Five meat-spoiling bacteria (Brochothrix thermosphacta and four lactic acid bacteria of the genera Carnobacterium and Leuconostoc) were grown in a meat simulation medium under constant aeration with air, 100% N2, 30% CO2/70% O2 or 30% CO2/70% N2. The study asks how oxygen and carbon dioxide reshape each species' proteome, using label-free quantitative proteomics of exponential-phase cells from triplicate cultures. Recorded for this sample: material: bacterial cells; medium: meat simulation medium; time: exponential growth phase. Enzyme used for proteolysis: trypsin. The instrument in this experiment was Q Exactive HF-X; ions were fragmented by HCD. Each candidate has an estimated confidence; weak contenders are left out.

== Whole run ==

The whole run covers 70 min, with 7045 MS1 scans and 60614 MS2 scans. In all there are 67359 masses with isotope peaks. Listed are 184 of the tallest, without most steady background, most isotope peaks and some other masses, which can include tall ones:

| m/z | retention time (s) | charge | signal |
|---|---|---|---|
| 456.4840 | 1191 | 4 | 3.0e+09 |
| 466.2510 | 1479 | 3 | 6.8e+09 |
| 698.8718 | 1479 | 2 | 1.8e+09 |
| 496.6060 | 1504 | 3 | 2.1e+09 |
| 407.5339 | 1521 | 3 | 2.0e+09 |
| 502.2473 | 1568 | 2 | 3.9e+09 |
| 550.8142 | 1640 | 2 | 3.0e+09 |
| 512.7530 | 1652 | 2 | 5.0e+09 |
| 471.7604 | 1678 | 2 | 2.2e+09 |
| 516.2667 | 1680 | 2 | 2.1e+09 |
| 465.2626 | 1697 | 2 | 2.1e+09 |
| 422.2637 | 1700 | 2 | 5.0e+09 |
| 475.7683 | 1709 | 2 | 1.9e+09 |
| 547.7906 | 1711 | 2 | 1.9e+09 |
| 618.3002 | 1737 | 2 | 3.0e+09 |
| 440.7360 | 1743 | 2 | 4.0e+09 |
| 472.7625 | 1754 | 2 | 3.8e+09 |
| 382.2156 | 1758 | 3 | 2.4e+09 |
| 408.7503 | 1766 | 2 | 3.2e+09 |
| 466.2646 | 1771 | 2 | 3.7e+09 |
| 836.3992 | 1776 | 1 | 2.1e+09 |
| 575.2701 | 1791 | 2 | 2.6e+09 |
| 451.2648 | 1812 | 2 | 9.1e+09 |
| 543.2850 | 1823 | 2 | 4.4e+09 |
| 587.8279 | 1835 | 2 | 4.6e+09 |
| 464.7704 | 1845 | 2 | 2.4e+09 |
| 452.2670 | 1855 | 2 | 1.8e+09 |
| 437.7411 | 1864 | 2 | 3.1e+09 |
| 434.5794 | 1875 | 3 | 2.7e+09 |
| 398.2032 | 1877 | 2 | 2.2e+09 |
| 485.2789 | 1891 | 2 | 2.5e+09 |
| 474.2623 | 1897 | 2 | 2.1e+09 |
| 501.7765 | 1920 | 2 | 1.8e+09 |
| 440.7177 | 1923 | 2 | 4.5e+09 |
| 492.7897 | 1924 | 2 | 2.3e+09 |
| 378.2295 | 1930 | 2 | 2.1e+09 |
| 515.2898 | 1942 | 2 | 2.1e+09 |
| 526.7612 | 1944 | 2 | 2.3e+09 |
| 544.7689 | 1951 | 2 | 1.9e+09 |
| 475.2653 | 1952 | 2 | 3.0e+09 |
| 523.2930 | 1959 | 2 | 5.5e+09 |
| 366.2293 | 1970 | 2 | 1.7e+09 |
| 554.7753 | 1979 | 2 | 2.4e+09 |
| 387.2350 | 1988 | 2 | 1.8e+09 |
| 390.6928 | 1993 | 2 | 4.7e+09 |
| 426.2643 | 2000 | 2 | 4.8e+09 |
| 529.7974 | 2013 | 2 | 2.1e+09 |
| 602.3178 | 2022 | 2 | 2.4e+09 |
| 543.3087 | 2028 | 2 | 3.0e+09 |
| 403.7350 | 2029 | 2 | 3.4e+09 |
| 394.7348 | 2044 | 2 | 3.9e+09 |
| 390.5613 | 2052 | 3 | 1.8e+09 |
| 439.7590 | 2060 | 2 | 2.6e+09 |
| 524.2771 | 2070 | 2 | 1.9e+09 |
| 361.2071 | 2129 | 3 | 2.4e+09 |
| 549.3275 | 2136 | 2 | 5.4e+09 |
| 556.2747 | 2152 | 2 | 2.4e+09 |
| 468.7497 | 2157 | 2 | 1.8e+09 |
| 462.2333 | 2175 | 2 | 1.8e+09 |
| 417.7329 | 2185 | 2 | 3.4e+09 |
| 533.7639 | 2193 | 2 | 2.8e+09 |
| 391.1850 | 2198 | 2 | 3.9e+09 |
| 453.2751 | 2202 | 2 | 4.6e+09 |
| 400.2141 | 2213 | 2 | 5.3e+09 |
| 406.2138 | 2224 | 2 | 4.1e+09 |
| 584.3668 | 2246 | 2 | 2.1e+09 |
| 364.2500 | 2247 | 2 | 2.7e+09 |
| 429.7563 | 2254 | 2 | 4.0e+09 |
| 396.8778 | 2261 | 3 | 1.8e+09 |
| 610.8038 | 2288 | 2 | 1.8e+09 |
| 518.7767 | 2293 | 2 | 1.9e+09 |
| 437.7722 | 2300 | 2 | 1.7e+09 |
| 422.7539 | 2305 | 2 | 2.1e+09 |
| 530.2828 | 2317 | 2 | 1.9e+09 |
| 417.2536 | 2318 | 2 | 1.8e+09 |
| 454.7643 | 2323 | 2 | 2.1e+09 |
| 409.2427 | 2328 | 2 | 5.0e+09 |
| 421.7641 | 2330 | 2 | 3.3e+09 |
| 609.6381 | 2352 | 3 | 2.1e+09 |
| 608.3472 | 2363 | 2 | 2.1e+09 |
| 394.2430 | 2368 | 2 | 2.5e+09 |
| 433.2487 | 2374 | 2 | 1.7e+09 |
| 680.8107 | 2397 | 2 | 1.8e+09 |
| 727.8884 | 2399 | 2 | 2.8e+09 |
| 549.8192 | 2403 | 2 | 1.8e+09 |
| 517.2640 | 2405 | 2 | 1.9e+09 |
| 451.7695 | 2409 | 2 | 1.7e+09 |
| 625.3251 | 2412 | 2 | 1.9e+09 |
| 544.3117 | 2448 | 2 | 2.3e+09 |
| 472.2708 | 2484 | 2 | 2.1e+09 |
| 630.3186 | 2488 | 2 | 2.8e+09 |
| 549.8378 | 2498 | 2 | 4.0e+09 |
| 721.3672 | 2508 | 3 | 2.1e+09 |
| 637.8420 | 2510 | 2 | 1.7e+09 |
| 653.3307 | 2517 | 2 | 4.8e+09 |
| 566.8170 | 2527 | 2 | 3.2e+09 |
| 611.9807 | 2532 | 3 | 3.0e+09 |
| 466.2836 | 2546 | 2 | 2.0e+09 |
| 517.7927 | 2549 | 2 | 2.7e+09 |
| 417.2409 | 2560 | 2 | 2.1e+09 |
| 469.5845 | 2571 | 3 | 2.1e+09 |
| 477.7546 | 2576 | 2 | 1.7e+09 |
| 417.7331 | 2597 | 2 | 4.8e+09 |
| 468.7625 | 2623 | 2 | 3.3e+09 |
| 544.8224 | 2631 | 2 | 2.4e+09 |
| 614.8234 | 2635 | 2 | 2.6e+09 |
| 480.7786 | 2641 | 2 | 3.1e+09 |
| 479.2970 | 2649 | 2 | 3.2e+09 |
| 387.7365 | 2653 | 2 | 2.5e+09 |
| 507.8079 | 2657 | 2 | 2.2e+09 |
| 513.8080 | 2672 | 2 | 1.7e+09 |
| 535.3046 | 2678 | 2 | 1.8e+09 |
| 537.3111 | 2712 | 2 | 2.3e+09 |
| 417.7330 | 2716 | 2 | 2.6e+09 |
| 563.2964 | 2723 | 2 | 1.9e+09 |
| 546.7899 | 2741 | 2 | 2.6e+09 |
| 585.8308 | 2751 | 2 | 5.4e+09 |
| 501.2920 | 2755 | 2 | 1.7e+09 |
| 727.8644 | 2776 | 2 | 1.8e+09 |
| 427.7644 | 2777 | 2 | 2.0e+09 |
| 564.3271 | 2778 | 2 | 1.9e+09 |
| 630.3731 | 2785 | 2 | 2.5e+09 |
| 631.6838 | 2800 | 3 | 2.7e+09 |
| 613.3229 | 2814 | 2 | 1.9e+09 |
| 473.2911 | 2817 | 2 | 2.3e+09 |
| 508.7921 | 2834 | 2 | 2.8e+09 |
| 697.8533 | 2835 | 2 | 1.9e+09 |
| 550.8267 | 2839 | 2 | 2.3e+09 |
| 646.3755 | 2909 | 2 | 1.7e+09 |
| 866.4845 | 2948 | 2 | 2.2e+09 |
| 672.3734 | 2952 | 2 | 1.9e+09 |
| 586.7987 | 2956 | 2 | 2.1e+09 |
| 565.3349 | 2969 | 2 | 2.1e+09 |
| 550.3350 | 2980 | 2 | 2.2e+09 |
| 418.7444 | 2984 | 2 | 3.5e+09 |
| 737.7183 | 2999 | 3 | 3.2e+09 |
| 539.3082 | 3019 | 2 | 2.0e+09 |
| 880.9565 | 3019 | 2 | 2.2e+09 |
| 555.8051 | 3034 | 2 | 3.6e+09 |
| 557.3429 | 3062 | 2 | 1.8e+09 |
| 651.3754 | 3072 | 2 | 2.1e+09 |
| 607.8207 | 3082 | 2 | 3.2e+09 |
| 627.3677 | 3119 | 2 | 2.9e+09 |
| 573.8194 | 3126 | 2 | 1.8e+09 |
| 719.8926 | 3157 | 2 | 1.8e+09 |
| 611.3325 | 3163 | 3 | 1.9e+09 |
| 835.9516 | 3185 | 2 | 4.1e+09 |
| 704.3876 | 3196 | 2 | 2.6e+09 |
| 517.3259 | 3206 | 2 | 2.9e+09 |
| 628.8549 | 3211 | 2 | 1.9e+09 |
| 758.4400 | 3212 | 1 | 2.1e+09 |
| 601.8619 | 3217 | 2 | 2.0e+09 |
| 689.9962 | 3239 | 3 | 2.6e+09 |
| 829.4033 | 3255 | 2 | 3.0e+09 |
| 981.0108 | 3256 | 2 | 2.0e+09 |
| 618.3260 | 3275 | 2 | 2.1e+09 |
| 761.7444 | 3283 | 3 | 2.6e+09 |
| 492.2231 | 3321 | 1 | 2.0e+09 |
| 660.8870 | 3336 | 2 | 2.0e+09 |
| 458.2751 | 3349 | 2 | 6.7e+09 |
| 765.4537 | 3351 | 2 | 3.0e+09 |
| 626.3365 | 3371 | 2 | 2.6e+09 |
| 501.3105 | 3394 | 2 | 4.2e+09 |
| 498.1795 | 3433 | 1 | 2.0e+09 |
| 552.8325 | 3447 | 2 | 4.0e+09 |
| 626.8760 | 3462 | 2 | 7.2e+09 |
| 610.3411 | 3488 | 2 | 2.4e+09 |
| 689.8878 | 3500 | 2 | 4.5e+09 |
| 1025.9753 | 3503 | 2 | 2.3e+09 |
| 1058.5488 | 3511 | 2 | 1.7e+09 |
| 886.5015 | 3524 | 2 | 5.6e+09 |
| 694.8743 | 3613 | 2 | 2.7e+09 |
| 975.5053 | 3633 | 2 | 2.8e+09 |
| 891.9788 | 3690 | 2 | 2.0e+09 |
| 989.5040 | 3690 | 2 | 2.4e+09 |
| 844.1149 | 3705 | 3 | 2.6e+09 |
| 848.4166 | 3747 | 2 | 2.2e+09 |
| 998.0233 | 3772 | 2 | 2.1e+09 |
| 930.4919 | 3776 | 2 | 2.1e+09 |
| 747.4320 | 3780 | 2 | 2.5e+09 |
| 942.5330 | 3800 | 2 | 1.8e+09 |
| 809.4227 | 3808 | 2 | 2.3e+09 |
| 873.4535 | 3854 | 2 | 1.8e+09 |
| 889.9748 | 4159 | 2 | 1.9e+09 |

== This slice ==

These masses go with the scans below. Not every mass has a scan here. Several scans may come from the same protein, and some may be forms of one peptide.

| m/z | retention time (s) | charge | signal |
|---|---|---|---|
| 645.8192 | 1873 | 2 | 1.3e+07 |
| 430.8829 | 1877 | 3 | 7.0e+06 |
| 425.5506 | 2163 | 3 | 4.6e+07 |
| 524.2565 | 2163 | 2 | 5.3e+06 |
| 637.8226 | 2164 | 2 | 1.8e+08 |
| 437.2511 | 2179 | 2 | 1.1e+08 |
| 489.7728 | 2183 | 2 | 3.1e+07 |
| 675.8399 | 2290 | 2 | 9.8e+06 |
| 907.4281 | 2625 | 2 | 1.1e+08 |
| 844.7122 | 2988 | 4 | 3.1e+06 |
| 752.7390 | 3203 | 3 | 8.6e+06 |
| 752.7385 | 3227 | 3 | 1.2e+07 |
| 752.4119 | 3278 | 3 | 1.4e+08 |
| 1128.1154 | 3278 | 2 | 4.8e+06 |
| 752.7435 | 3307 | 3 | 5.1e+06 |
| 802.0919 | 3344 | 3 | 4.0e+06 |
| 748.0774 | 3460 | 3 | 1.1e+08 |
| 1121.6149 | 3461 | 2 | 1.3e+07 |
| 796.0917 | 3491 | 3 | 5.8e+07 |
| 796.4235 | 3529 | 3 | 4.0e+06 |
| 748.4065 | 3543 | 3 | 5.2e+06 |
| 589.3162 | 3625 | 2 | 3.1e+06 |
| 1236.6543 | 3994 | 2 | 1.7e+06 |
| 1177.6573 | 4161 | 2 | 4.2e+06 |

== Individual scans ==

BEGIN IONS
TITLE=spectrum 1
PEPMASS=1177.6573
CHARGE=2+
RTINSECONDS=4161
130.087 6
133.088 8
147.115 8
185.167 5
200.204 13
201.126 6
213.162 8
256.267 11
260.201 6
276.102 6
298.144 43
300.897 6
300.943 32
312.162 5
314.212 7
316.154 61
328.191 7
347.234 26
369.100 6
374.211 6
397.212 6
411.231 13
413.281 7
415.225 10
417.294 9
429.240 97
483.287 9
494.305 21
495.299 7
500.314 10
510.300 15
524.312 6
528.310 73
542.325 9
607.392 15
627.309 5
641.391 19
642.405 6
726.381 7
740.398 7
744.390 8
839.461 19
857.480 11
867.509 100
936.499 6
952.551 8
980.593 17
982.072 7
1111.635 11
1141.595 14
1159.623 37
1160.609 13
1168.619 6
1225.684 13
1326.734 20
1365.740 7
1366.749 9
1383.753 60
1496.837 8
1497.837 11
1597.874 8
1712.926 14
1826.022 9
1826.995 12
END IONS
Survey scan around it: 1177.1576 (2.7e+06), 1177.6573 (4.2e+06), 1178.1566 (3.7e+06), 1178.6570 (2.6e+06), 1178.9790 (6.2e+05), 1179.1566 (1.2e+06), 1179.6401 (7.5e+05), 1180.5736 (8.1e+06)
Ion assignments: y1 +K = 147.12, y2 +L = 260.20, y3 +S = 347.23, y4 +F = 494.31, y5 +L = 607.39, y7 +PY = 867.51, y8 +L = 980.59, y9 +M = 1111.64, y10 +N = 1225.68, y11 +T = 1326.73, y12 +G = 1383.75, y13 +I = 1496.84, y14 +T = 1597.87, y15 +D = 1712.93, b3 +DSL = 316.15, b4 +L = 429.24, b5 +V = 528.31, b6 +I = 641.39, b8 +DT = 857.48, y1-NH3 = 130.09, y12-H2O = 1365.74, b3-H2O = 298.14, b4-H2O = 411.23, b5-H2O = 510.30, b8-H2O = 839.46, b9-H2O = 952.55, a5 = 500.31, internal-LV-CO = 185.17, internal-SL = 201.13, internal-LV = 213.16, internal-SLL = 314.21, internal-VID = 328.19, internal-LPY = 374.21, internal-SLLV = 413.28, y12-H2O 13C = 1366.75, y13 13C = 1497.84
Assignment: DSLLVIDTIGTNMLPYLFSLK selected as M+1 (almost certain)
Source protein: Quinone-dependent D-lactate dehydrogenase (dld, A0A9Q3SYC7)

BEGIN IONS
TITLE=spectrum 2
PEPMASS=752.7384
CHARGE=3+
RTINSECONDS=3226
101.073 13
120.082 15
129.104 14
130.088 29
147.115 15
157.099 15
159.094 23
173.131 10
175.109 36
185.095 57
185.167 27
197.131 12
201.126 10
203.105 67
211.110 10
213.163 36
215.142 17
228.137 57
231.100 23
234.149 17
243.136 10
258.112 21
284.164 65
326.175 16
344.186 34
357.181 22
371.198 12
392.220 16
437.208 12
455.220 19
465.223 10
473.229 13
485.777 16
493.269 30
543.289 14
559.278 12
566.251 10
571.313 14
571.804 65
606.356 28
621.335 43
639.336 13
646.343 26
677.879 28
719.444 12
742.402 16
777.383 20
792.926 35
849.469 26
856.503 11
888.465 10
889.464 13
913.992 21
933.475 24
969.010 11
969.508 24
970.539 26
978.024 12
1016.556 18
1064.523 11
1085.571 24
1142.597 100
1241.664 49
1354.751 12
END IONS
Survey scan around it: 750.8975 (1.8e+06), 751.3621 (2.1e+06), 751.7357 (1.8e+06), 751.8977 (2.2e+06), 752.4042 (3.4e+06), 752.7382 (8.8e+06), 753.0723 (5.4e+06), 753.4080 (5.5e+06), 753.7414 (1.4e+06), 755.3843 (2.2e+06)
Ion assignments: y1 +K = 147.12, y2 +S = 234.15, y4 +SA = 392.22, y5 +T = 493.27, y6 +I = 606.36, y7 +I = 719.44, y8 +H = 856.50, y9 +N = 970.54, y9(2+) = 485.78, y10 +N(+0.98) = 1085.57, y10(2+) = 543.29, y11 +G = 1142.60, y11(2+) = 571.80, y12 +V = 1241.66, y12(2+) = 621.34, y13 +I = 1354.75, y13(2+) = 677.88, y14(2+) +E = 742.40, y15(2+) +T = 792.93, y16(2+) +L = 849.47, y17(2+) +E = 913.99, y18(2+) +Q = 978.02, b2 +TT = 203.11, b5 +VQE = 559.28, y1-H2O = 129.10, y1-NH3 = 130.09, y18-H2O(2+) = 969.01, y18-NH3(2+) = 969.51, b2-H2O = 185.10, b3-H2O = 284.16, a2 = 175.11, internal-VG = 157.10, internal-TV-CO = 173.13, internal-IV-CO = 185.17, internal-LT-H2O = 197.13, internal-TV = 201.13, internal-IV = 213.16, internal-LT = 215.14, internal-VQ = 228.14, internal-TE = 231.10, internal-EL = 243.14, internal-QE = 258.11, internal-ELT-H2O = 326.18, internal-ELT = 344.19, internal-VQE = 357.18, internal-QEL = 371.20, internal-ELTE = 473.23, Q immonium = 101.07
Assignment: TTVQELTEIVGN(+0.98)NHIITSASK (highly likely)
Source protein: Quinone-dependent D-lactate dehydrogenase (dld, A0A9Q3SYC7)

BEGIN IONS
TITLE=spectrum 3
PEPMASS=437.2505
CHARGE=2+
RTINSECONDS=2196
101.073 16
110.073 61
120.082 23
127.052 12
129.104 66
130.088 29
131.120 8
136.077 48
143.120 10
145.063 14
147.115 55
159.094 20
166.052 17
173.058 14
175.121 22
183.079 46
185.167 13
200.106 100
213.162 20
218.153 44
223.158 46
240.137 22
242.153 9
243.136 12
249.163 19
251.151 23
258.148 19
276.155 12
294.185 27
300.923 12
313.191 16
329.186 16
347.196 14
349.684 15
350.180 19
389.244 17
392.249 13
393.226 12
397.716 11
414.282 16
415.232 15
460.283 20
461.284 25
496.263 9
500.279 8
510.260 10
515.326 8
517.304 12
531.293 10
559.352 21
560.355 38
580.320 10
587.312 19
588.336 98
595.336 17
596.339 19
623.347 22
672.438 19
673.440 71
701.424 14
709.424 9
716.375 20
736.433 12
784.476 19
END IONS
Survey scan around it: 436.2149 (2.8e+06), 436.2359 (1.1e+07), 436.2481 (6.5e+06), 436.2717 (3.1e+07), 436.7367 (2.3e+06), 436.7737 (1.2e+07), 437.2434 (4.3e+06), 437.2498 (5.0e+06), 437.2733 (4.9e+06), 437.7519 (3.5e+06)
Ion assignments: y1 +K = 147.12, y2 +F = 294.19, y4 +SE = 510.26, y5 +L = 623.35, y6 +I = 736.43, b2 +HI = 251.15, b5 +LSE = 580.32, y1-H2O = 129.10, y1-NH3 = 130.09, a2 = 223.16, H immonium = 110.07, F immonium = 120.08
Assignment: HILSEFK (almost certain)
Source protein: Quinone-dependent D-lactate dehydrogenase (dld, A0A9Q3SYC7)

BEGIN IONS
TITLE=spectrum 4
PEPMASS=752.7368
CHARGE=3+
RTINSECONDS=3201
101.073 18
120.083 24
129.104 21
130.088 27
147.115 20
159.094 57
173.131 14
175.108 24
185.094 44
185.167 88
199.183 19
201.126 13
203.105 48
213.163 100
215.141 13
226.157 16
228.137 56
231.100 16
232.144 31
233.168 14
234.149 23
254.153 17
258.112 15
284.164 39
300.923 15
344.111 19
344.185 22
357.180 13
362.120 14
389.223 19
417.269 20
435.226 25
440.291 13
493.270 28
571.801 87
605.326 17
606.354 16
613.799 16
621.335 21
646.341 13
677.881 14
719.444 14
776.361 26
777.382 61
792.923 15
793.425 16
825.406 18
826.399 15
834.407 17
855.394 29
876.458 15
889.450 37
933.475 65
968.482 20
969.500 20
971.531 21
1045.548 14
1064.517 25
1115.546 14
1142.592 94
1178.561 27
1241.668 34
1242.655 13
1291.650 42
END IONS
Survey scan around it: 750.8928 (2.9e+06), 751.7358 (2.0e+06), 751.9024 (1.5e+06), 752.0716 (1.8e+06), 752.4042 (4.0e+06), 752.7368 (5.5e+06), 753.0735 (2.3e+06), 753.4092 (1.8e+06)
Same precursor as scan 2 and at about the same time. A modification may sit on another residue here, which would move the fragments between the two sites. Recurring here: scan 2's y6, y7, y11, y11(2+), y12, y12(2+), y13(2+) and y15(2+).
Ion assignments: y1 +K = 147.12, y2 +S = 234.15, y5 +TSA = 493.27, y6 +I = 606.35, y7 +I = 719.44, y9 +N(+0.98)H = 971.53, y11 +GN = 1142.59, y11(2+) = 571.80, y12 +V = 1241.67, y12(2+) = 621.34, y13(2+) +I = 677.88, y15(2+) +TE = 792.92, b2 +TT = 203.11, y1-H2O = 129.10, y1-NH3 = 130.09, y18-NH3(2+) = 969.50, b2-H2O = 185.09, b3-H2O = 284.16, a2 = 175.11, internal-ELT = 344.19, internal-VQE = 357.18, Q immonium = 101.07, y15(2+) 13C = 793.43
Assignment: TTVQELTEIVGNN(+0.98)HIITSASK (highly likely); alternatively TTVQELTEIVGN(+0.98)NHIITSASK (less likely)
The site of the modification is ambiguous.
Source protein: Quinone-dependent D-lactate dehydrogenase (dld, A0A9Q3SYC7)

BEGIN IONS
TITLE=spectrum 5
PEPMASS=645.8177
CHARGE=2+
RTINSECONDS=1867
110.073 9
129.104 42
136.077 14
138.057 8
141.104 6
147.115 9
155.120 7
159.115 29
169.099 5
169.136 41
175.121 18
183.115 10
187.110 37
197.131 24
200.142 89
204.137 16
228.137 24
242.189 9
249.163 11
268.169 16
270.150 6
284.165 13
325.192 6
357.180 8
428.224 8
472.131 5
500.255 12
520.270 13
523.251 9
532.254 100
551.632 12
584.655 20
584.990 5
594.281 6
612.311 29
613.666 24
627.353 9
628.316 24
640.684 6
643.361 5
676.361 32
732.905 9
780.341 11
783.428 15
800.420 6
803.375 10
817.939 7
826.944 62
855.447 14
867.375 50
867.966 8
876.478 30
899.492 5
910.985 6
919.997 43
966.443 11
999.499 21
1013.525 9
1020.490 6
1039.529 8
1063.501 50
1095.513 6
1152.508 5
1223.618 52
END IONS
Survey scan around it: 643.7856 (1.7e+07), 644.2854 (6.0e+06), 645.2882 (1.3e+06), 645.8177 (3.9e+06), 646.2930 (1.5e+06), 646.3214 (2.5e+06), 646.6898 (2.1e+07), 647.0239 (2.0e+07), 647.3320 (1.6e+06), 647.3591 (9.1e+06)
Ion assignments: y1 +K = 147.12, y4 +YM(+15.99)H = 594.28, y6 +GE = 780.34, y7 +S = 867.38, y8 +V = 966.44, y9 +P = 1063.50, y9(2+) = 532.25, b2 +NL = 228.14, b3 +P = 325.19, y1-H2O = 129.10, y7-CH4SO = 803.38, y9-CH4SO = 999.50, y9-CH4SO(2+) = 500.26, y9-H2O(2+) = 523.25, a2 = 200.14, internal-PVS = 284.17, H immonium = 110.07, Y immonium = 136.08
Assignment: NLPVSGEYM(+15.99)HK (almost certain)
Source protein: Quinone-dependent D-lactate dehydrogenase (dld, A0A9Q3SYC7)

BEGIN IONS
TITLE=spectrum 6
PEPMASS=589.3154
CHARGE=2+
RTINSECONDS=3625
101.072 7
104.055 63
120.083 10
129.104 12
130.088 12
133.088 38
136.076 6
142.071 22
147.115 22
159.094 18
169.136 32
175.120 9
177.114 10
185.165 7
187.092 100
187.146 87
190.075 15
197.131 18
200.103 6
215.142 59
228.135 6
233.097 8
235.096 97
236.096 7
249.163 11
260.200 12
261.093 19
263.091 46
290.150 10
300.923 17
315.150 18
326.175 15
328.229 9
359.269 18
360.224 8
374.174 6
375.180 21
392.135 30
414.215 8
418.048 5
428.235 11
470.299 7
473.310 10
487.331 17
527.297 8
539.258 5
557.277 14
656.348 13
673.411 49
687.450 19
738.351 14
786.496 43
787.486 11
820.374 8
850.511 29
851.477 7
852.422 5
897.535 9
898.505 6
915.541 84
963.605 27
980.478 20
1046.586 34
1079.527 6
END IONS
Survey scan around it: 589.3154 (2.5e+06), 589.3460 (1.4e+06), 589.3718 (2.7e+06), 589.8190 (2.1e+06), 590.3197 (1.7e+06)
Ion assignments: y1 +K = 147.12, y2 +L = 260.20, y3 +V = 359.27, y4 +Q = 487.33, y5 +W = 673.41, y6 +L = 786.50, y7 +E = 915.54, y8 +M = 1046.59, b2 +MM = 263.09, b3 +E = 392.14, y1-H2O = 129.10, y1-NH3 = 130.09, y4-NH3 = 470.30, y7-H2O = 897.54, a2 = 235.10, internal-QV = 228.14, internal-ME-CO = 233.10, internal-ME = 261.09, internal-WQ = 315.15, internal-LWQ = 428.24, internal-ELWQ = 557.28, Q immonium = 101.07, M immonium = 104.06, W immonium = 159.09
Assignment: MMELWQVLK (almost certain)
Source protein: Quinone-dependent D-lactate dehydrogenase (dld, A0A9Q3SYC7)

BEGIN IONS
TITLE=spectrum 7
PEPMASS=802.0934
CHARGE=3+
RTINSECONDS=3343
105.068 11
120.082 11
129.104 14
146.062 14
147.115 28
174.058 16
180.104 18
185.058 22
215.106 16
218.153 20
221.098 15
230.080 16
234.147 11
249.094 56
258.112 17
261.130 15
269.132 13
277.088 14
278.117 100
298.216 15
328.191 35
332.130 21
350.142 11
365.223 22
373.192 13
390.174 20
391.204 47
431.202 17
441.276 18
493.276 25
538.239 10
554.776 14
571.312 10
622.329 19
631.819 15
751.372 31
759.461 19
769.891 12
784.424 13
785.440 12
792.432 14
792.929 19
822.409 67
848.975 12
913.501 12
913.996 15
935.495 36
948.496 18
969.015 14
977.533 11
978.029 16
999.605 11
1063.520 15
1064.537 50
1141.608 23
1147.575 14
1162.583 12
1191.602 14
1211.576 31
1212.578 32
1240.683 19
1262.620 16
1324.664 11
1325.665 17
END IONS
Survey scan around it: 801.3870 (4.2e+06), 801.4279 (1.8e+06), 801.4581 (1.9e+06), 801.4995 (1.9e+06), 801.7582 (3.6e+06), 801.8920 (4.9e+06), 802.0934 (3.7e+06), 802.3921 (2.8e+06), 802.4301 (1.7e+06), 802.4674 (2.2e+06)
Ion assignments: y1 +K = 147.12, y2 +S = 234.15, y11 = 1141.61, y11(2+) = 571.31, y12 +V = 1240.68, y15(2+) +TEI = 792.43, y16(2+) +L = 848.98, y17(2+) +E = 913.50, y18(2+) +Q = 977.53, b2 +M(+15.99)T = 249.09, b3 +T = 350.14, b10 = 1162.58, y1-H2O = 129.10, y18-NH3(2+) = 969.02, b3-H2O = 332.13, b4-H2O = 431.20, a2 = 221.10, y15(2+) 13C = 792.93, y17(2+) 13C = 914.00, y18(2+) 13C = 978.03
Assignment: M(+15.99)TTVQELTEIVGNNHIITSASK selected as M+2 (highly likely)
Source protein: Quinone-dependent D-lactate dehydrogenase (dld, A0A9Q3SYC7)

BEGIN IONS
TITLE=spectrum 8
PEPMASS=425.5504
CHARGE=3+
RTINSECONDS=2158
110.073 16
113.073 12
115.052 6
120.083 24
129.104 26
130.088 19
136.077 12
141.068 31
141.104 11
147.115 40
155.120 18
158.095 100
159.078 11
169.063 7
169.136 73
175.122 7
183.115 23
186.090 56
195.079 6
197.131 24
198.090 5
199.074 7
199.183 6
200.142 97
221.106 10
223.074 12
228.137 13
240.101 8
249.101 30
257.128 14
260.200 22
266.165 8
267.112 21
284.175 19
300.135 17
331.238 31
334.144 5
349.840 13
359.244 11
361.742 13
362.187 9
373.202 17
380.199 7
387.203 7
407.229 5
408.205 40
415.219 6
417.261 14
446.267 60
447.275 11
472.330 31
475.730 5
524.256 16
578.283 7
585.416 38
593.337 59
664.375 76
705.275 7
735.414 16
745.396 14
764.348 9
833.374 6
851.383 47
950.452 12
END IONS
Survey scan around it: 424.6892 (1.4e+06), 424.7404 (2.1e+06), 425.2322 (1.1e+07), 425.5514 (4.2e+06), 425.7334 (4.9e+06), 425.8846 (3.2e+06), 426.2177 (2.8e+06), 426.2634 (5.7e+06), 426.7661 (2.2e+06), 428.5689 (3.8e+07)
Compared with scan 5, this peptide measures about 15.99 Da lighter. Recurring here: scan 5's b2 and y1. Moved by the same mass, divided by the ion's charge: scan 5's y4 to 578.28, y6 to 764.35, y7 to 851.38, y8 to 950.45, y9(2+) to 524.26.
Ion assignments: y1 +K = 147.12, y2 +H = 284.18, y3 +M = 415.22, y4 +Y = 578.28, y6 +GE = 764.35, y7 +S = 851.38, y8 +V = 950.45, y8(2+) = 475.73, y9(2+) +P = 524.26, y9(3+) = 349.84, b2 +NL = 228.14, y1-H2O = 129.10, y1-NH3 = 130.09, y2-H2O = 266.17, y7-H2O = 833.37, a2 = 200.14, H immonium = 110.07, Y immonium = 136.08
Assignment: NLPVSGEYMHK (almost certain)
Source protein: Quinone-dependent D-lactate dehydrogenase (dld, A0A9Q3SYC7)
Likely interfering peptide: EHILLAR, 2+, precursor 426.26. Ions: y1 = 175.12, b2 = 267.11, y3 = 359.24, b3 = 380.20, y4 = 472.33, y5 = 585.42

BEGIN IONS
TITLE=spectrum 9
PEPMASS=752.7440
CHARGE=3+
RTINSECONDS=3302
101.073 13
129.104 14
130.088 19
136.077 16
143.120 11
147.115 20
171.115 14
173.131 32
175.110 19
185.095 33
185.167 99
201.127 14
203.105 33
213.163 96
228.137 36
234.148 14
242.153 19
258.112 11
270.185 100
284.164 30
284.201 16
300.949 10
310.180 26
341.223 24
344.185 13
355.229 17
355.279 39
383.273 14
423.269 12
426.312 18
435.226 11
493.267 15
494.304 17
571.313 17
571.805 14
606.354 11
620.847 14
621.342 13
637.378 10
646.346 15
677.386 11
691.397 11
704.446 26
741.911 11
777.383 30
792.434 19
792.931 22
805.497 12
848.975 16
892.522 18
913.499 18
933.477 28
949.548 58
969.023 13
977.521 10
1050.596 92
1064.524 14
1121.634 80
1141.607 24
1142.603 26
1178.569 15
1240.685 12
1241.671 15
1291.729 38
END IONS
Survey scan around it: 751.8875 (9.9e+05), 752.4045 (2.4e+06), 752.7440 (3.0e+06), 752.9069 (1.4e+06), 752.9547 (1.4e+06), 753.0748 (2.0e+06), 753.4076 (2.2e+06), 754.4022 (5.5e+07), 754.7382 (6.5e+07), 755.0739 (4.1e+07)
Ion assignments: y1 +K = 147.12, y2 +S = 234.15, y5 +TSA = 493.27, y6 +I = 606.35, y11 = 1141.61, y11(2+) = 571.31, y12 +V = 1240.69, y12(2+) = 620.85, y13(2+) +I = 677.39, y14(2+) +E = 741.91, y15(2+) +T = 792.43, y16(2+) +L = 848.98, y17(2+) +E = 913.50, y18(2+) +Q = 977.52, b2 +TT = 203.11, y1-H2O = 129.10, y1-NH3 = 130.09, y18-NH3(2+) = 969.02, b2-H2O = 185.10, b3-H2O = 284.16, a2 = 175.11, internal-IVG = 270.19, internal-ELT = 344.19, Q immonium = 101.07, y15(2+) 13C = 792.93, y11 13C = 1142.60
Assignment: TTVQELTEIVGNNHIITSASK selected as M+1 (almost certain)
Source protein: Quinone-dependent D-lactate dehydrogenase (dld, A0A9Q3SYC7)

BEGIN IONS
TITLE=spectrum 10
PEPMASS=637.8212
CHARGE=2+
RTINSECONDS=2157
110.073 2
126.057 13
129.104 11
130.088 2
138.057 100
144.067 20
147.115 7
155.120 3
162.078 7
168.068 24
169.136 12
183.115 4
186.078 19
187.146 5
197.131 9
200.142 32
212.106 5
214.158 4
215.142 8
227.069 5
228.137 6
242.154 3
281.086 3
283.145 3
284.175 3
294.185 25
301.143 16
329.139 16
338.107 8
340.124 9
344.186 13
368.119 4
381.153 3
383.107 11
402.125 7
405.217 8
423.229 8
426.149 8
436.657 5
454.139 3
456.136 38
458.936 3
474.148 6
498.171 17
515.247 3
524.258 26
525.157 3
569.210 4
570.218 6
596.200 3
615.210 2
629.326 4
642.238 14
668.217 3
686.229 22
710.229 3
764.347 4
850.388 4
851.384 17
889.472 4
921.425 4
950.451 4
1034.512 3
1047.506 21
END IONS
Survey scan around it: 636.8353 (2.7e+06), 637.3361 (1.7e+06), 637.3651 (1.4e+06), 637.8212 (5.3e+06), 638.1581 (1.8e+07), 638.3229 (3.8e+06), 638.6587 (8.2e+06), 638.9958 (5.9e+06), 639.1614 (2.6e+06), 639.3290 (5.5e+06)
The same neutral mass as scan 8, in a different charge state and at about the same time. The peaks in common include that scan's b2, y1, y2, y6, y7, y8 and y9(2+).
Ion assignments: y1 +K = 147.12, y2 +H = 284.18, y6 = 764.35, y7 +S = 851.38, y8 +V = 950.45, y9 +P = 1047.51, y9(2+) = 524.26, b2 +NL = 228.14, y1-H2O = 129.10, y1-NH3 = 130.09, y9-H2O(2+) = 515.25, a2 = 200.14, H immonium = 110.07
Assignment: NLPVSGEYMHK (almost certain)
Source protein: Quinone-dependent D-lactate dehydrogenase (dld, A0A9Q3SYC7)

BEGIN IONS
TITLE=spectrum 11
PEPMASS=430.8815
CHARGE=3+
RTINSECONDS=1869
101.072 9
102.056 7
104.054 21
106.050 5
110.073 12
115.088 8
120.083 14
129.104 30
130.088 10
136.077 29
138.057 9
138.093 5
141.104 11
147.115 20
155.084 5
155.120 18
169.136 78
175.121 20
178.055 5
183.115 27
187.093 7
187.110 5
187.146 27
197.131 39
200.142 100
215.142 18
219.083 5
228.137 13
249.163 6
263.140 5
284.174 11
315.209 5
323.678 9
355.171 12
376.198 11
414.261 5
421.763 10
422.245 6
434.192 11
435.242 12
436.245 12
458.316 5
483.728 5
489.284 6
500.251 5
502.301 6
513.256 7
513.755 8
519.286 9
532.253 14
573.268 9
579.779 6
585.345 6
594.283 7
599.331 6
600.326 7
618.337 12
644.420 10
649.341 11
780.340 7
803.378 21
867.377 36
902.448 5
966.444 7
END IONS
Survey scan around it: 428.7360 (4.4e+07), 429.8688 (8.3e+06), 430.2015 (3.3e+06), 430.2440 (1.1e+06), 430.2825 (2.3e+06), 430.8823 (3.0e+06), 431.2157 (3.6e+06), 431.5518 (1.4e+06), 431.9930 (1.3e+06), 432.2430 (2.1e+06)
The same neutral mass as scan 5, at another charge and at about the same time. The peaks in common include scan 5's b2, y1, y4, y6, y7, y8 and y9(2+).
Ion assignments: y1 +K = 147.12, y2 +H = 284.17, y4 +YM(+15.99) = 594.28, y6 +GE = 780.34, y7 +S = 867.38, y7(2+) = 434.19, y8 +V = 966.44, y8(2+) = 483.73, y9(2+) +P = 532.25, y9(3+) = 355.17, b2 +NL = 228.14, y1-H2O = 129.10, y1-NH3 = 130.09, y7-CH4SO = 803.38, y8-CH4SO = 902.45, y9-CH4SO(2+) = 500.25, a2 = 200.14, E immonium = 102.06, M immonium = 104.05, H immonium = 110.07, Y immonium = 136.08
Assignment: NLPVSGEYM(+15.99)HK (almost certain)
Source protein: Quinone-dependent D-lactate dehydrogenase (dld, A0A9Q3SYC7)

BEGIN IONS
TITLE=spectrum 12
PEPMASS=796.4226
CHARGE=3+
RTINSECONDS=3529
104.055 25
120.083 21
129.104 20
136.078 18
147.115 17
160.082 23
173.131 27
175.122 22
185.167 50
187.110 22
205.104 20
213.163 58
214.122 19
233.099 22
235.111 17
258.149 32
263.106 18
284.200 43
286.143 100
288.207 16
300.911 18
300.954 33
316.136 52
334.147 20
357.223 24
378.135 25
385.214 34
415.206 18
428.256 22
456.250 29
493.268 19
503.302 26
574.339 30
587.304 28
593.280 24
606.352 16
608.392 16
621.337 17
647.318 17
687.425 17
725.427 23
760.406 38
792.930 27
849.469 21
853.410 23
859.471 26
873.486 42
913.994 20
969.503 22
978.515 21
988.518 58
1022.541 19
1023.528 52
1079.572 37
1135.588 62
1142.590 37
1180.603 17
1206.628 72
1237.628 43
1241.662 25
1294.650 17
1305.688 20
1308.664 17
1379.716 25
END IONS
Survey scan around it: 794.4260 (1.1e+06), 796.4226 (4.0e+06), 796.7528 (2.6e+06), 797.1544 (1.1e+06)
Ion assignments: y1 +K = 147.12, y5 = 493.27, y6 +I = 606.35, y11 = 1142.59, y12 +V = 1241.66, y12(2+) = 621.34, y15(2+) +TEI = 792.93, y16(2+) +L = 849.47, y17(2+) +E = 913.99, b2 +MT = 233.10, b3 +T = 334.15, y1-H2O = 129.10, y18-NH3(2+) = 969.50, b3-H2O = 316.14, b4-H2O = 415.21, a2 = 205.10, internal-IVGN(+0.98) = 385.21, M immonium = 104.06
Assignment: MTTVQELTEIVGN(+0.98)NHIITSASK (about even); alternatively MTTVQELTEIVGNN(+0.98)HIITSASK (about even)
The site of the modification is ambiguous.
Source protein: Quinone-dependent D-lactate dehydrogenase (dld, A0A9Q3SYC7)

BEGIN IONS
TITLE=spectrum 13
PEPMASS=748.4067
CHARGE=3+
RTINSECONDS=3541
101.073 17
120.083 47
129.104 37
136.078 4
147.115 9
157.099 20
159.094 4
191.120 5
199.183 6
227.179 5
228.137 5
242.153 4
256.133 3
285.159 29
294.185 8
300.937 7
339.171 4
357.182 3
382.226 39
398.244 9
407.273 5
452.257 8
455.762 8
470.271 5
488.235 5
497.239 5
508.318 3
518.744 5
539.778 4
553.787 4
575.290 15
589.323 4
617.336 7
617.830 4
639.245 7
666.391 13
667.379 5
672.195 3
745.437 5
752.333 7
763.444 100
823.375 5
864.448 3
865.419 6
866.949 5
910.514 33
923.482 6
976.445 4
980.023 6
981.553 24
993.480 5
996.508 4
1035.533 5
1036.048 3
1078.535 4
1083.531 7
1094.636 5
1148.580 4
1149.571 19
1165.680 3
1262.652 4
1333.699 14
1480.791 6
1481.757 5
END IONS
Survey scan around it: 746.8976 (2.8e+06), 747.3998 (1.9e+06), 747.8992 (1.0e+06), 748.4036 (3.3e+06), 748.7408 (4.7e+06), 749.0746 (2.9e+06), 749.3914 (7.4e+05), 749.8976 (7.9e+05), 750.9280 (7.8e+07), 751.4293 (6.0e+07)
Ion assignments: y1 +K = 147.12, y2 +F = 294.19, y3 +L = 407.27, y4 +T = 508.32, y6 +GT = 666.39, y7 +P = 763.44, y7(2+) = 382.23, y8 +F = 910.51, y8(2+) = 455.76, y9 +A = 981.55, y10 +L = 1094.64, y11 +A = 1165.68, y14 +GEE = 1480.79, y16(2+) +N(+0.98)H = 866.95, y17(2+) +I = 923.48, y18(2+) +L = 980.02, b2 +GV = 157.10, b3 +Q = 285.16, b4 +L = 398.24, b10 = 1078.54, b11 +A = 1149.57, b11(2+) = 575.29, b12 +L = 1262.65, b13 +A = 1333.70, y7-H2O = 745.44, y19-NH3(2+) = 1035.53, a2 = 129.10, internal-LI-CO = 199.18, internal-LI = 227.18, internal-VQ = 228.14, internal-QL = 242.15, internal-PGT = 256.13, internal-PGTT = 357.18, internal-QLIN(+0.98) = 470.27, internal-PGTTLF = 617.34, Q immonium = 101.07, F immonium = 120.08
Assignment: GVQLIN(+0.98)HGEEALAFPGTTLFK (highly likely)
Source protein: Quinone-dependent D-lactate dehydrogenase (dld, A0A9Q3SYC7)

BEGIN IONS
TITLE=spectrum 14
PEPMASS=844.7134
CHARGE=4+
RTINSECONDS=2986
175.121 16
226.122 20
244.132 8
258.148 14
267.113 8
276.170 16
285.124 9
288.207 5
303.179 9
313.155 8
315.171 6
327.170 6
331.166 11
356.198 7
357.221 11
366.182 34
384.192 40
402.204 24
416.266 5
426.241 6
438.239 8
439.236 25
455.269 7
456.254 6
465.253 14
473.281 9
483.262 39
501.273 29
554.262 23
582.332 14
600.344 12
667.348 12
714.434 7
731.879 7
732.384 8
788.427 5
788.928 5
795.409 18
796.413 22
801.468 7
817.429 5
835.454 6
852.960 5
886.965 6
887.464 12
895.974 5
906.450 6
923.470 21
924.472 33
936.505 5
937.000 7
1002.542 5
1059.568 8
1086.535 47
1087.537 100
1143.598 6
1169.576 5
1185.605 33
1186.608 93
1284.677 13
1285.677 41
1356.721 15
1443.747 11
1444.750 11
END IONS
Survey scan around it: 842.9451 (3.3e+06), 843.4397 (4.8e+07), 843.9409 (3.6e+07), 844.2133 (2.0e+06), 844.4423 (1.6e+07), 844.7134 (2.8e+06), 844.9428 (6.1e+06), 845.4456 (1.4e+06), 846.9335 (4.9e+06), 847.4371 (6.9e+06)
Ion assignments: y1 +R = 175.12, y2 +Q = 303.18, y3 +I = 416.27, y7 = 714.43, y8 +S = 801.47, y11 +NNN = 1143.60, y17(2+) = 835.45, b4 = 456.25, b8 = 906.45, b14(2+) = 732.38, b15(2+) +L = 788.93, b16(2+) +G = 817.43, b20(2+) = 1002.54, b22(2+) +GG = 1059.57, b27(3+) = 887.46, b4-NH3 = 439.24, b19-H2O(2+) = 937.00
Assignment: AIN(+0.98)REPHSVIGSSNLGASVIGGINNNSGGALIQR selected as M+2 (about even); alternatively AINREPHSVIGSSNLGASVIGGINNNSGGALIQR selected as M+3 (less likely); alternatively AINREPHSVIGSSN(+0.98)LGASVIGGINNNSGGALIQR selected as M+2 (less likely)
Either deamidation, or the instrument picked a heavier isotope.
Source protein: Quinone-dependent D-lactate dehydrogenase (dld, A0A9Q3SYC7)

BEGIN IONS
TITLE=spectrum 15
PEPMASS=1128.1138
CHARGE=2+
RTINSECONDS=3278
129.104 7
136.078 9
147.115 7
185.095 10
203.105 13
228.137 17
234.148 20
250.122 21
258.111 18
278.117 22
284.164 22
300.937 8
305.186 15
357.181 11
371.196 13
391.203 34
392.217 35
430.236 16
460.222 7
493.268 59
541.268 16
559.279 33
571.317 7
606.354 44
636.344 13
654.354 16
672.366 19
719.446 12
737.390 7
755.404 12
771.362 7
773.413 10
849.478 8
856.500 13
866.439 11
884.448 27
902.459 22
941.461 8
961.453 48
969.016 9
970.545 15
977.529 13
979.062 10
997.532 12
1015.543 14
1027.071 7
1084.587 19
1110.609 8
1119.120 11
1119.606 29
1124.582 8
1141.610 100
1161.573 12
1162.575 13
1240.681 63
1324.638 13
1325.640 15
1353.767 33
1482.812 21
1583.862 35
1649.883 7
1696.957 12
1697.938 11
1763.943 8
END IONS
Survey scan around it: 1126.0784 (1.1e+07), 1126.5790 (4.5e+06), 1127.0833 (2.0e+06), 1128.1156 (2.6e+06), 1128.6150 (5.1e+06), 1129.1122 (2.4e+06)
Compared with scan 4, the neutral mass is about 0.98 Da lighter. The peaks in common include that scan's b2, y1, y2, y5, y6 and y7. Shifted by that mass: scan 4's y9 to 970.55, y11 to 1141.61, y12 to 1240.68.
Ion assignments: y1 +K = 147.12, y2 +S = 234.15, y3 +A = 305.19, y4 +S = 392.22, y5 +T = 493.27, y6 +I = 606.35, y7 +I = 719.45, y8 +H = 856.50, y9 +N = 970.55, y10 +N = 1084.59, y11 +G = 1141.61, y12 +V = 1240.68, y13 +I = 1353.77, y14 +E = 1482.81, y15 +T = 1583.86, y16 +L = 1696.96, y18(2+) +QE = 977.53, y19(2+) +V = 1027.07, b2 +TT = 203.11, b4 +VQ = 430.24, b5 +E = 559.28, b6 +L = 672.37, b7 +T = 773.41, b8 +E = 902.46, b9 +I = 1015.54, b15 = 1649.88, y1-H2O = 129.10, y11-NH3 = 1124.58, y18-NH3(2+) = 969.02, b2-H2O = 185.10, b3-H2O = 284.16, b5-H2O = 541.27, b6-H2O = 654.35, b7-H2O = 755.40, b8-H2O = 884.45, b9-H2O = 997.53, prec-NH3(2+) = 1119.61, internal-VQ = 228.14, internal-QE = 258.11, internal-VQE = 357.18, internal-QEL = 371.20
Assignment: TTVQELTEIVGNNHIITSASK (almost certain)
Source protein: Quinone-dependent D-lactate dehydrogenase (dld, A0A9Q3SYC7)

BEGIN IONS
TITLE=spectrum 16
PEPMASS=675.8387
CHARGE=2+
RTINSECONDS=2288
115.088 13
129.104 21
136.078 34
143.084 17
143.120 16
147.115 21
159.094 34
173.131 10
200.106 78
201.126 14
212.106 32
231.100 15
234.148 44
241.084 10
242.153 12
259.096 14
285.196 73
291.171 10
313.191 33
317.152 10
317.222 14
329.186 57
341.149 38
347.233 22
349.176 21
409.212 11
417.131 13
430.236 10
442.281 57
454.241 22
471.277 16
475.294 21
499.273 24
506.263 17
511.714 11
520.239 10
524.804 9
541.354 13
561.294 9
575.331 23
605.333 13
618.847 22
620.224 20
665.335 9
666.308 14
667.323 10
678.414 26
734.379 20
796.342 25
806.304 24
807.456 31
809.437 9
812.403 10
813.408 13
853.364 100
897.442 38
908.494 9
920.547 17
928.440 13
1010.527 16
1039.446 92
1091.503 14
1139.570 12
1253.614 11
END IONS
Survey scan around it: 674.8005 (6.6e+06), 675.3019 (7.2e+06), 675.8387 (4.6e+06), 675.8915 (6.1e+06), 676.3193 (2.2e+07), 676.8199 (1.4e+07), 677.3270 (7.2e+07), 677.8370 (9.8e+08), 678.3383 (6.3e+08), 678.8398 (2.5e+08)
Ion assignments: y1 +K = 147.12, y3 +SG = 291.17, y6 +SGA = 506.26, y7 +V = 605.33, y8 +E = 734.38, y9 +Y = 897.44, y10 +L = 1010.53, y11 +E = 1139.57, y12 +N = 1253.61, b2 +PN = 212.11, b3 +E = 341.15, y1-H2O = 129.10, prec-NH3(2+) = 667.32, Y immonium = 136.08
Assignment: PNELYEVSGASGK (almost certain)
Source protein: Quinone-dependent D-lactate dehydrogenase (dld, A0A9Q3SYC7)

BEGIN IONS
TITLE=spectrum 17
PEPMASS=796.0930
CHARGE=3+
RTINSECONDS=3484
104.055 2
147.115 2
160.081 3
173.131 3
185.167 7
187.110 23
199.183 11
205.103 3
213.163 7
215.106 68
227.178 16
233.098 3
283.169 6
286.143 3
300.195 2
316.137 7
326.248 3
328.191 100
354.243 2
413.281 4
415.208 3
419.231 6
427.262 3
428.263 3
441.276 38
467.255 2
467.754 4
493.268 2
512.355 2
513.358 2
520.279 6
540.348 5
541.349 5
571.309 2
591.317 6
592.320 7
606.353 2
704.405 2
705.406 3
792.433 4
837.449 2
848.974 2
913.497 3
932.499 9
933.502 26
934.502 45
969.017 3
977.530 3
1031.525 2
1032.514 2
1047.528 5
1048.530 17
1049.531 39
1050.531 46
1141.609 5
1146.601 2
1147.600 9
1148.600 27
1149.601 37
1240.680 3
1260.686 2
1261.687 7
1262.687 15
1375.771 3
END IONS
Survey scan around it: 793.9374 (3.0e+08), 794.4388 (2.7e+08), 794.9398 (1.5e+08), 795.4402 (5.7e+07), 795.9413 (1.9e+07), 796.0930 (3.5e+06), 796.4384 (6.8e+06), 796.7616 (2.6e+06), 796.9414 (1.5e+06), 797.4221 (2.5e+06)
Relative to scan 15, the neutral mass is about 131.04 Da heavier. Shared peaks include scan 15's y1, y5, y6, y11, y12 and y18(2+).
Ion assignments: y1 +K = 147.12, y5 = 493.27, y6 +I = 606.35, y11 = 1141.61, y11(2+) = 571.31, y12 +V = 1240.68, y15(2+) +TEI = 792.43, y16(2+) +L = 848.97, y17(2+) +E = 913.50, y18(2+) +Q = 977.53, b2 +MT = 233.10, y18-NH3(2+) = 969.02, b3-H2O = 316.14, b4-H2O = 415.21, a2 = 205.10, M immonium = 104.06
Assignment: MTTVQELTEIVGNNHIITSASK (highly likely)
Source protein: Quinone-dependent D-lactate dehydrogenase (dld, A0A9Q3SYC7)

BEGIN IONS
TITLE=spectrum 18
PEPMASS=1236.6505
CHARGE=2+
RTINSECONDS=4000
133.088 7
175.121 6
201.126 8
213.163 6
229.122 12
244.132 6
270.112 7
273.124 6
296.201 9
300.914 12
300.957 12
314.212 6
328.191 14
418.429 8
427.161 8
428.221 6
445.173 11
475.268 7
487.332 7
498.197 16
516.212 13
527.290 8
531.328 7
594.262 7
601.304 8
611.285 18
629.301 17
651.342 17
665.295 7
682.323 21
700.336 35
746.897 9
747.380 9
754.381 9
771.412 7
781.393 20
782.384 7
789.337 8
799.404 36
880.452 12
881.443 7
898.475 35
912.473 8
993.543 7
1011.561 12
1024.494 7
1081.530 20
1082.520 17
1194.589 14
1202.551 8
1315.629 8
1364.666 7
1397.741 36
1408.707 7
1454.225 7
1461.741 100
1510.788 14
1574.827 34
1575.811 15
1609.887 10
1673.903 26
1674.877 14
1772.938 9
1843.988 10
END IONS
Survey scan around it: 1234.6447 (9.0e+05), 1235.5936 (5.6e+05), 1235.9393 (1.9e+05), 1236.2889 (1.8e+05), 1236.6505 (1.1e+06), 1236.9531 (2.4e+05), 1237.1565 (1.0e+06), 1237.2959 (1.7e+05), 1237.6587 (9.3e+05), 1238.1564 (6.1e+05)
Ion assignments: y4 = 487.33, y11 = 1364.67, y12 +P = 1461.74, y13 +L = 1574.83, y14 +V = 1673.90, y16 +AV = 1843.99, b3 +SGQ = 273.12, b5 +GD = 445.17, b6 +A = 516.21, b7 +L = 629.30, b8 +A = 700.34, b9 +V = 799.40, b10 +V = 898.48, b11 +L = 1011.56, y12-CH4SO = 1397.74, b5-H2O = 427.16, b6-H2O = 498.20, b7-H2O = 611.29, b8-H2O = 682.32, b9-H2O = 781.39, b9-NH3 = 782.38, b10-H2O = 880.45, b10-NH3 = 881.44, b11-H2O = 993.54, b15-H2O = 1408.71, a7 = 601.30, a9 = 771.41, internal-VL = 213.16
Assignment: SGQGDALAVVLPGNM(+15.99)MELWQVLK (about even); alternatively SGQGDALAVVLPGNMM(+15.99)ELWQVLK (about even)
The site of the modification is ambiguous.
Source protein: Quinone-dependent D-lactate dehydrogenase (dld, A0A9Q3SYC7)

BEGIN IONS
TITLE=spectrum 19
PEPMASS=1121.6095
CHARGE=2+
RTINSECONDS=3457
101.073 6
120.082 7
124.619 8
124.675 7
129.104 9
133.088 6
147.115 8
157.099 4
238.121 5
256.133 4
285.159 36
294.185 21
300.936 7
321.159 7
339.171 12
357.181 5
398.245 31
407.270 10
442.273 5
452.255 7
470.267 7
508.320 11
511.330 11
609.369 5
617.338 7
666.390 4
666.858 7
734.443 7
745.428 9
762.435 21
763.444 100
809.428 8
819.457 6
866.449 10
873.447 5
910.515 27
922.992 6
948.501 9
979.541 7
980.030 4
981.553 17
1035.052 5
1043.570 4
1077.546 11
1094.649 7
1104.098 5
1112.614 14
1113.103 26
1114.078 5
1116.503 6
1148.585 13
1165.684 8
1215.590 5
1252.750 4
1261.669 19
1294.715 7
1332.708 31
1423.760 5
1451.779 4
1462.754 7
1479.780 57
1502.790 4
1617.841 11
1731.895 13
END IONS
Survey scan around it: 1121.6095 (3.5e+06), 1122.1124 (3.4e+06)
Compared with scan 13, the neutral mass is about 0.99 Da lighter. Recurring here: that scan's y2, y3, y4, y6, y7, y8, y9 and y11. Shifted by that mass, divided by the ion's charge: scan 13's b10 to 1077.55, b11 to 1148.59, b12 to 1261.67, b13 to 1332.71, y16(2+) to 866.45.
Ion assignments: y1 +K = 147.12, y2 +F = 294.19, y3 +L = 407.27, y4 +T = 508.32, y5 +T = 609.37, y6 +G = 666.39, y7 +P = 763.44, y8 +F = 910.52, y9 +A = 981.55, y11 +AL = 1165.68, y12 +E = 1294.72, y13 +E = 1423.76, y15 +HG = 1617.84, y15(2+) = 809.43, y16 +N = 1731.90, y16(2+) = 866.45, y17(2+) +I = 922.99, y18(2+) +L = 979.54, y19(2+) +Q = 1043.57, b2 +GV = 157.10, b3 +Q = 285.16, b4 +L = 398.25, b5 +I = 511.33, b7 +NH = 762.44, b8 +G = 819.46, b9 +E = 948.50, b10 +E = 1077.55, b11 +A = 1148.59, b12 +L = 1261.67, b13 +A = 1332.71, b13(2+) = 666.86, b14 +F = 1479.78, y7-H2O = 745.43, y19-NH3(2+) = 1035.05, b14-NH3 = 1462.75, a2 = 129.10, a7 = 734.44, a14 = 1451.78, prec-H2O(2+) = 1112.61, prec-NH3(2+) = 1113.10, internal-PGT-H2O = 238.12, internal-PGT = 256.13, internal-PGTT = 357.18, internal-PGTTL = 470.27, internal-PGTTLF = 617.34, Q immonium = 101.07, F immonium = 120.08
Assignment: GVQLINHGEEALAFPGTTLFK (almost certain)
Source protein: Quinone-dependent D-lactate dehydrogenase (dld, A0A9Q3SYC7)

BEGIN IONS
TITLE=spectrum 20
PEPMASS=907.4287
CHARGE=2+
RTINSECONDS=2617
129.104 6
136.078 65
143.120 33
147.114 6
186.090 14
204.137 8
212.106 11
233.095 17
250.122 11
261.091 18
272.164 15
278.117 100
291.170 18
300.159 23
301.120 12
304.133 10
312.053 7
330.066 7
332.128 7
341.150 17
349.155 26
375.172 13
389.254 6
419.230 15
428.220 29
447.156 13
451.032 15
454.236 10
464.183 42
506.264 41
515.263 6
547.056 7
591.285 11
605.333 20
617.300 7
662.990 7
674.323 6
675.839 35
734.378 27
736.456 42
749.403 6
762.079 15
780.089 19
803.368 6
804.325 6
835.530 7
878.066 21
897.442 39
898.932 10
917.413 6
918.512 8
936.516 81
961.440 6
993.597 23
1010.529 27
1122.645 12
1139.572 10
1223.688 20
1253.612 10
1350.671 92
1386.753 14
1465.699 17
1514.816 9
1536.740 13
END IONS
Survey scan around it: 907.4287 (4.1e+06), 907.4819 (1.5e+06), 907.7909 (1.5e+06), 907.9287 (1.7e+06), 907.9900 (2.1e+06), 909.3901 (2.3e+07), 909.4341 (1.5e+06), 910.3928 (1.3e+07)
Against scan 16, this peptide measures about 463.18 Da heavier. Shared peaks include that scan's y3, y6, y7, y8, y9, y10, y11 and y12. Shifted by that mass: that scan's b3 to 804.33 (b7 here).
Ion assignments: y1 +K = 147.11, y2 +G = 204.14, y3 +S = 291.17, y5 +GA = 419.23, y6 +S = 506.26, y7 +V = 605.33, y8 +E = 734.38, y9 +Y = 897.44, y10 +L = 1010.53, y11 +E = 1139.57, y12 +N = 1253.61, y13 +P = 1350.67, y13(2+) = 675.84, y14 +D = 1465.70, y15 +A = 1536.74, b2 +YN = 278.12, b3 +A = 349.16, b4 +D = 464.18, b7 +PNE = 804.33, b8 +L = 917.41, y1-H2O = 129.10, b2-NH3 = 261.09, b3-NH3 = 332.13, b4-NH3 = 447.16, a2 = 250.12, internal-NA = 186.09, internal-PN = 212.11, internal-NAD = 301.12, internal-PNE = 341.15, internal-PNEL = 454.24, internal-PNELY = 617.30, Y immonium = 136.08
Assignment: YNADPNELYEVSGASGK (almost certain)
Source protein: Quinone-dependent D-lactate dehydrogenase (dld, A0A9Q3SYC7)

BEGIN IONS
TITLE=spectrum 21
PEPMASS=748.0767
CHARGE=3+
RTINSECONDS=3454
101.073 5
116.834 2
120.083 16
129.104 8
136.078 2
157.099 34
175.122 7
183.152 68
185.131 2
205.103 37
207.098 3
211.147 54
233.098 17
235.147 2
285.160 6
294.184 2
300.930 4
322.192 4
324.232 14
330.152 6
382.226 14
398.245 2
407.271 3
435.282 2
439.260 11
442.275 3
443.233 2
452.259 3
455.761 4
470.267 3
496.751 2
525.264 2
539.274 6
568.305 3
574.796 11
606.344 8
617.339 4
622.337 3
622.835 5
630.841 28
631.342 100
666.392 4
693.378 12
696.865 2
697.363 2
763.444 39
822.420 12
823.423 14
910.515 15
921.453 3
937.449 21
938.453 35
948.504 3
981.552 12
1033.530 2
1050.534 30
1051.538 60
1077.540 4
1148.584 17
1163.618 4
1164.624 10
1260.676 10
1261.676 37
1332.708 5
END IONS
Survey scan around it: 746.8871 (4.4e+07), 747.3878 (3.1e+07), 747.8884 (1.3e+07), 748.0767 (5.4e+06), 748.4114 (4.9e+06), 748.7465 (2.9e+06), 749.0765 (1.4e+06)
Same neutral mass as scan 19, in a different charge state and at about the same time. Shared peaks include scan 19's b12, b13, y2, y3, y6, y7, y8 and y9.
Ion assignments: y2 +FK = 294.18, y3 +L = 407.27, y6 +GTT = 666.39, y7 +P = 763.44, y7(2+) = 382.23, y8 +F = 910.52, y8(2+) = 455.76, y9 +A = 981.55, b2 +GV = 157.10, b3 +Q = 285.16, b4 +L = 398.25, b9 = 948.50, b10 +E = 1077.54, b10(2+) = 539.27, b11 +A = 1148.58, b11(2+) = 574.80, b12 +L = 1261.68, b12(2+) = 631.34, b13 +A = 1332.71, b12-H2O(2+) = 622.34, a2 = 129.10, internal-PGTTL = 470.27, internal-PGTTLF = 617.34, Q immonium = 101.07, F immonium = 120.08
Assignment: GVQLINHGEEALAFPGTTLFK (almost certain)
Source protein: Quinone-dependent D-lactate dehydrogenase (dld, A0A9Q3SYC7)
Likely interfering peptide: TMPILDESGNLFR, 2+, precursor 746.89. Ions: y1 = 175.12, b2 = 233.10, y2 = 322.19, b3 = 330.15, y5 = 606.34, y6 = 693.38, y7 = 822.42, y8 = 937.45, y9 = 1050.53, y10 = 1163.62, y11 = 1260.68

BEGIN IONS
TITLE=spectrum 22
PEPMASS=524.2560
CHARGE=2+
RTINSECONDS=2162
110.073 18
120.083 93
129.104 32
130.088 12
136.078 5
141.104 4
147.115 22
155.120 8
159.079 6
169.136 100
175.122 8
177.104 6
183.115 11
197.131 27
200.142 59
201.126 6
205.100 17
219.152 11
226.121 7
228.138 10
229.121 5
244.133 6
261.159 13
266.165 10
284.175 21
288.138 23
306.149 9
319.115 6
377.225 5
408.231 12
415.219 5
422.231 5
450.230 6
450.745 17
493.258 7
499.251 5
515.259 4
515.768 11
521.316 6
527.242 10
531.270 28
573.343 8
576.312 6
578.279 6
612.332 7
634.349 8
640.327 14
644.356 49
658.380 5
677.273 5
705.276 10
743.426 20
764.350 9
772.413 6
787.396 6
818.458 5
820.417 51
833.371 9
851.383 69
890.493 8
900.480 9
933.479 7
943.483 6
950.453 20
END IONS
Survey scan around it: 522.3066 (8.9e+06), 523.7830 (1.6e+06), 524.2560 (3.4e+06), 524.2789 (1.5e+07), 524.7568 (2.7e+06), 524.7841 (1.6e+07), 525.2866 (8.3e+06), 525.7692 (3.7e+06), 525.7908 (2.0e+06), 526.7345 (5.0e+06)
Against scan 10, the neutral mass is about 227.13 Da lighter. The two peak together, so the shorter may have broken off the longer in the ion source. The peaks in common include that scan's y1, y2, y6, y7 and y8.
Ion assignments: y1 +K = 147.12, y2 +H = 284.18, y3 +M = 415.22, y4 +Y = 578.28, y6 +GE = 764.35, y7 +S = 851.38, y8 +V = 950.45, b2 +PV = 197.13, y1-H2O = 129.10, y1-NH3 = 130.09, y2-H2O = 266.17, y7-H2O = 833.37, a2 = 169.14, internal-VSG-H2O = 226.12, internal-VSG = 244.13, H immonium = 110.07, Y immonium = 136.08
Assignment: PVSGEYMHK (almost certain)
Source protein: Quinone-dependent D-lactate dehydrogenase (dld, A0A9Q3SYC7)

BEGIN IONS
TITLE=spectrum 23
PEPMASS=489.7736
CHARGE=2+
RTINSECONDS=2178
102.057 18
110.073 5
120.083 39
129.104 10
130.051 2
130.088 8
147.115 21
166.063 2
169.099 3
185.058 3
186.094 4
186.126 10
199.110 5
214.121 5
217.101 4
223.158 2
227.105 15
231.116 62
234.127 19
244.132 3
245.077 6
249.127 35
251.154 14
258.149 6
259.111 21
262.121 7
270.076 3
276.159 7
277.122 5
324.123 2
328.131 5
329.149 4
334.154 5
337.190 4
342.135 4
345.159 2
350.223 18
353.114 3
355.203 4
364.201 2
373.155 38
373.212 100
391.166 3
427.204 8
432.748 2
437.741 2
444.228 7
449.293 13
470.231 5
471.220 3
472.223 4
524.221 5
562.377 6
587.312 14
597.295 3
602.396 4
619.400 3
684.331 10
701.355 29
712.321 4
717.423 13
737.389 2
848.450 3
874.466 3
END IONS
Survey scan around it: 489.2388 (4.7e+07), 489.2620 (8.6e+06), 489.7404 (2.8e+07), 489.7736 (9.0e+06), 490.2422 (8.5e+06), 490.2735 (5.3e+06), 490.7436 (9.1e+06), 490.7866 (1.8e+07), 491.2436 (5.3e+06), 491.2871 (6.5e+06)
Ion assignments: y1 +K = 147.12, y5 = 602.40, y6 +D = 717.42, y7(2+) +F = 432.75, b2 +NF = 262.12, y1-H2O = 129.10, y1-NH3 = 130.09, b4-H2O = 472.22, a2 = 234.13, F immonium = 120.08
Assignment: NFDIDKVK (more likely than not)
Source protein: Quinone-dependent D-lactate dehydrogenase (dld, A0A9Q3SYC7), if the peptide is right

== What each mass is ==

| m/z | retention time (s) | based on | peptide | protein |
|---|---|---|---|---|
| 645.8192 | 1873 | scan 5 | NLPVSGEYM(+15.99)HK | dld |
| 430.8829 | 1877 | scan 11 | NLPVSGEYM(+15.99)HK | dld |
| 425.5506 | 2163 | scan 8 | NLPVSGEYMHK | dld |
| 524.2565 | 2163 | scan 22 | PVSGEYMHK | dld |
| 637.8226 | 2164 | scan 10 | NLPVSGEYMHK | dld |
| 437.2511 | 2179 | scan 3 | HILSEFK | dld |
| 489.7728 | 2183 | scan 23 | NFDIDKVK (uncertain) | dld, if the peptide is right |
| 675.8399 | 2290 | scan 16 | PNELYEVSGASGK | dld |
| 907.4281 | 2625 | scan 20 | YNADPNELYEVSGASGK | dld |
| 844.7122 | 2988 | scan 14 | AIN(+0.98)REPHSVIGSSNLGASVIGGINNNSGGALIQR selected as M+2 (uncertain) | dld |
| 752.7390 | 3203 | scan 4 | TTVQELTEIVGNN(+0.98)HIITSASK (site uncertain) | dld |
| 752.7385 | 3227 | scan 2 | TTVQELTEIVGN(+0.98)NHIITSASK | dld |
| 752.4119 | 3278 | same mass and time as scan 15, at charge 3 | TTVQELTEIVGNNHIITSASK | dld |
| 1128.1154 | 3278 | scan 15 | TTVQELTEIVGNNHIITSASK | dld |
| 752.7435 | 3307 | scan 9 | TTVQELTEIVGNNHIITSASK selected as M+1 | dld |
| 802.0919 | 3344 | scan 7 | M(+15.99)TTVQELTEIVGNNHIITSASK selected as M+2 | dld |
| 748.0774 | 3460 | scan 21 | GVQLINHGEEALAFPGTTLFK | dld |
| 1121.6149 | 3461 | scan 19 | GVQLINHGEEALAFPGTTLFK | dld |
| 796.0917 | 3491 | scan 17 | MTTVQELTEIVGNNHIITSASK | dld |
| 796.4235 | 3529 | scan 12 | MTTVQELTEIVGN(+0.98)NHIITSASK (site uncertain) | dld |
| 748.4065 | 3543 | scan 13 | GVQLIN(+0.98)HGEEALAFPGTTLFK | dld |
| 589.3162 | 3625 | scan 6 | MMELWQVLK | dld |
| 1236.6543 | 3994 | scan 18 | SGQGDALAVVLPGNM(+15.99)MELWQVLK (site uncertain) | dld |
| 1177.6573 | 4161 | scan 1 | DSLLVIDTIGTNMLPYLFSLK selected as M+1 | dld |

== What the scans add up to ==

- Scans 1, 2, 3, 4, 5, 6, 7, 8, 9, 10, 11, 12, 13, 14, 15, 16, 17, 18, 19, 20, 21 and 22: 12 peptides of Quinone-dependent D-lactate dehydrogenase (dld, A0A9Q3SYC7). These scans cover residues 1-22, 32-54, 96-116, 123-156, 234-250, 286-303 and 315-335 of its 561 residues. Scan 23 may belong here too.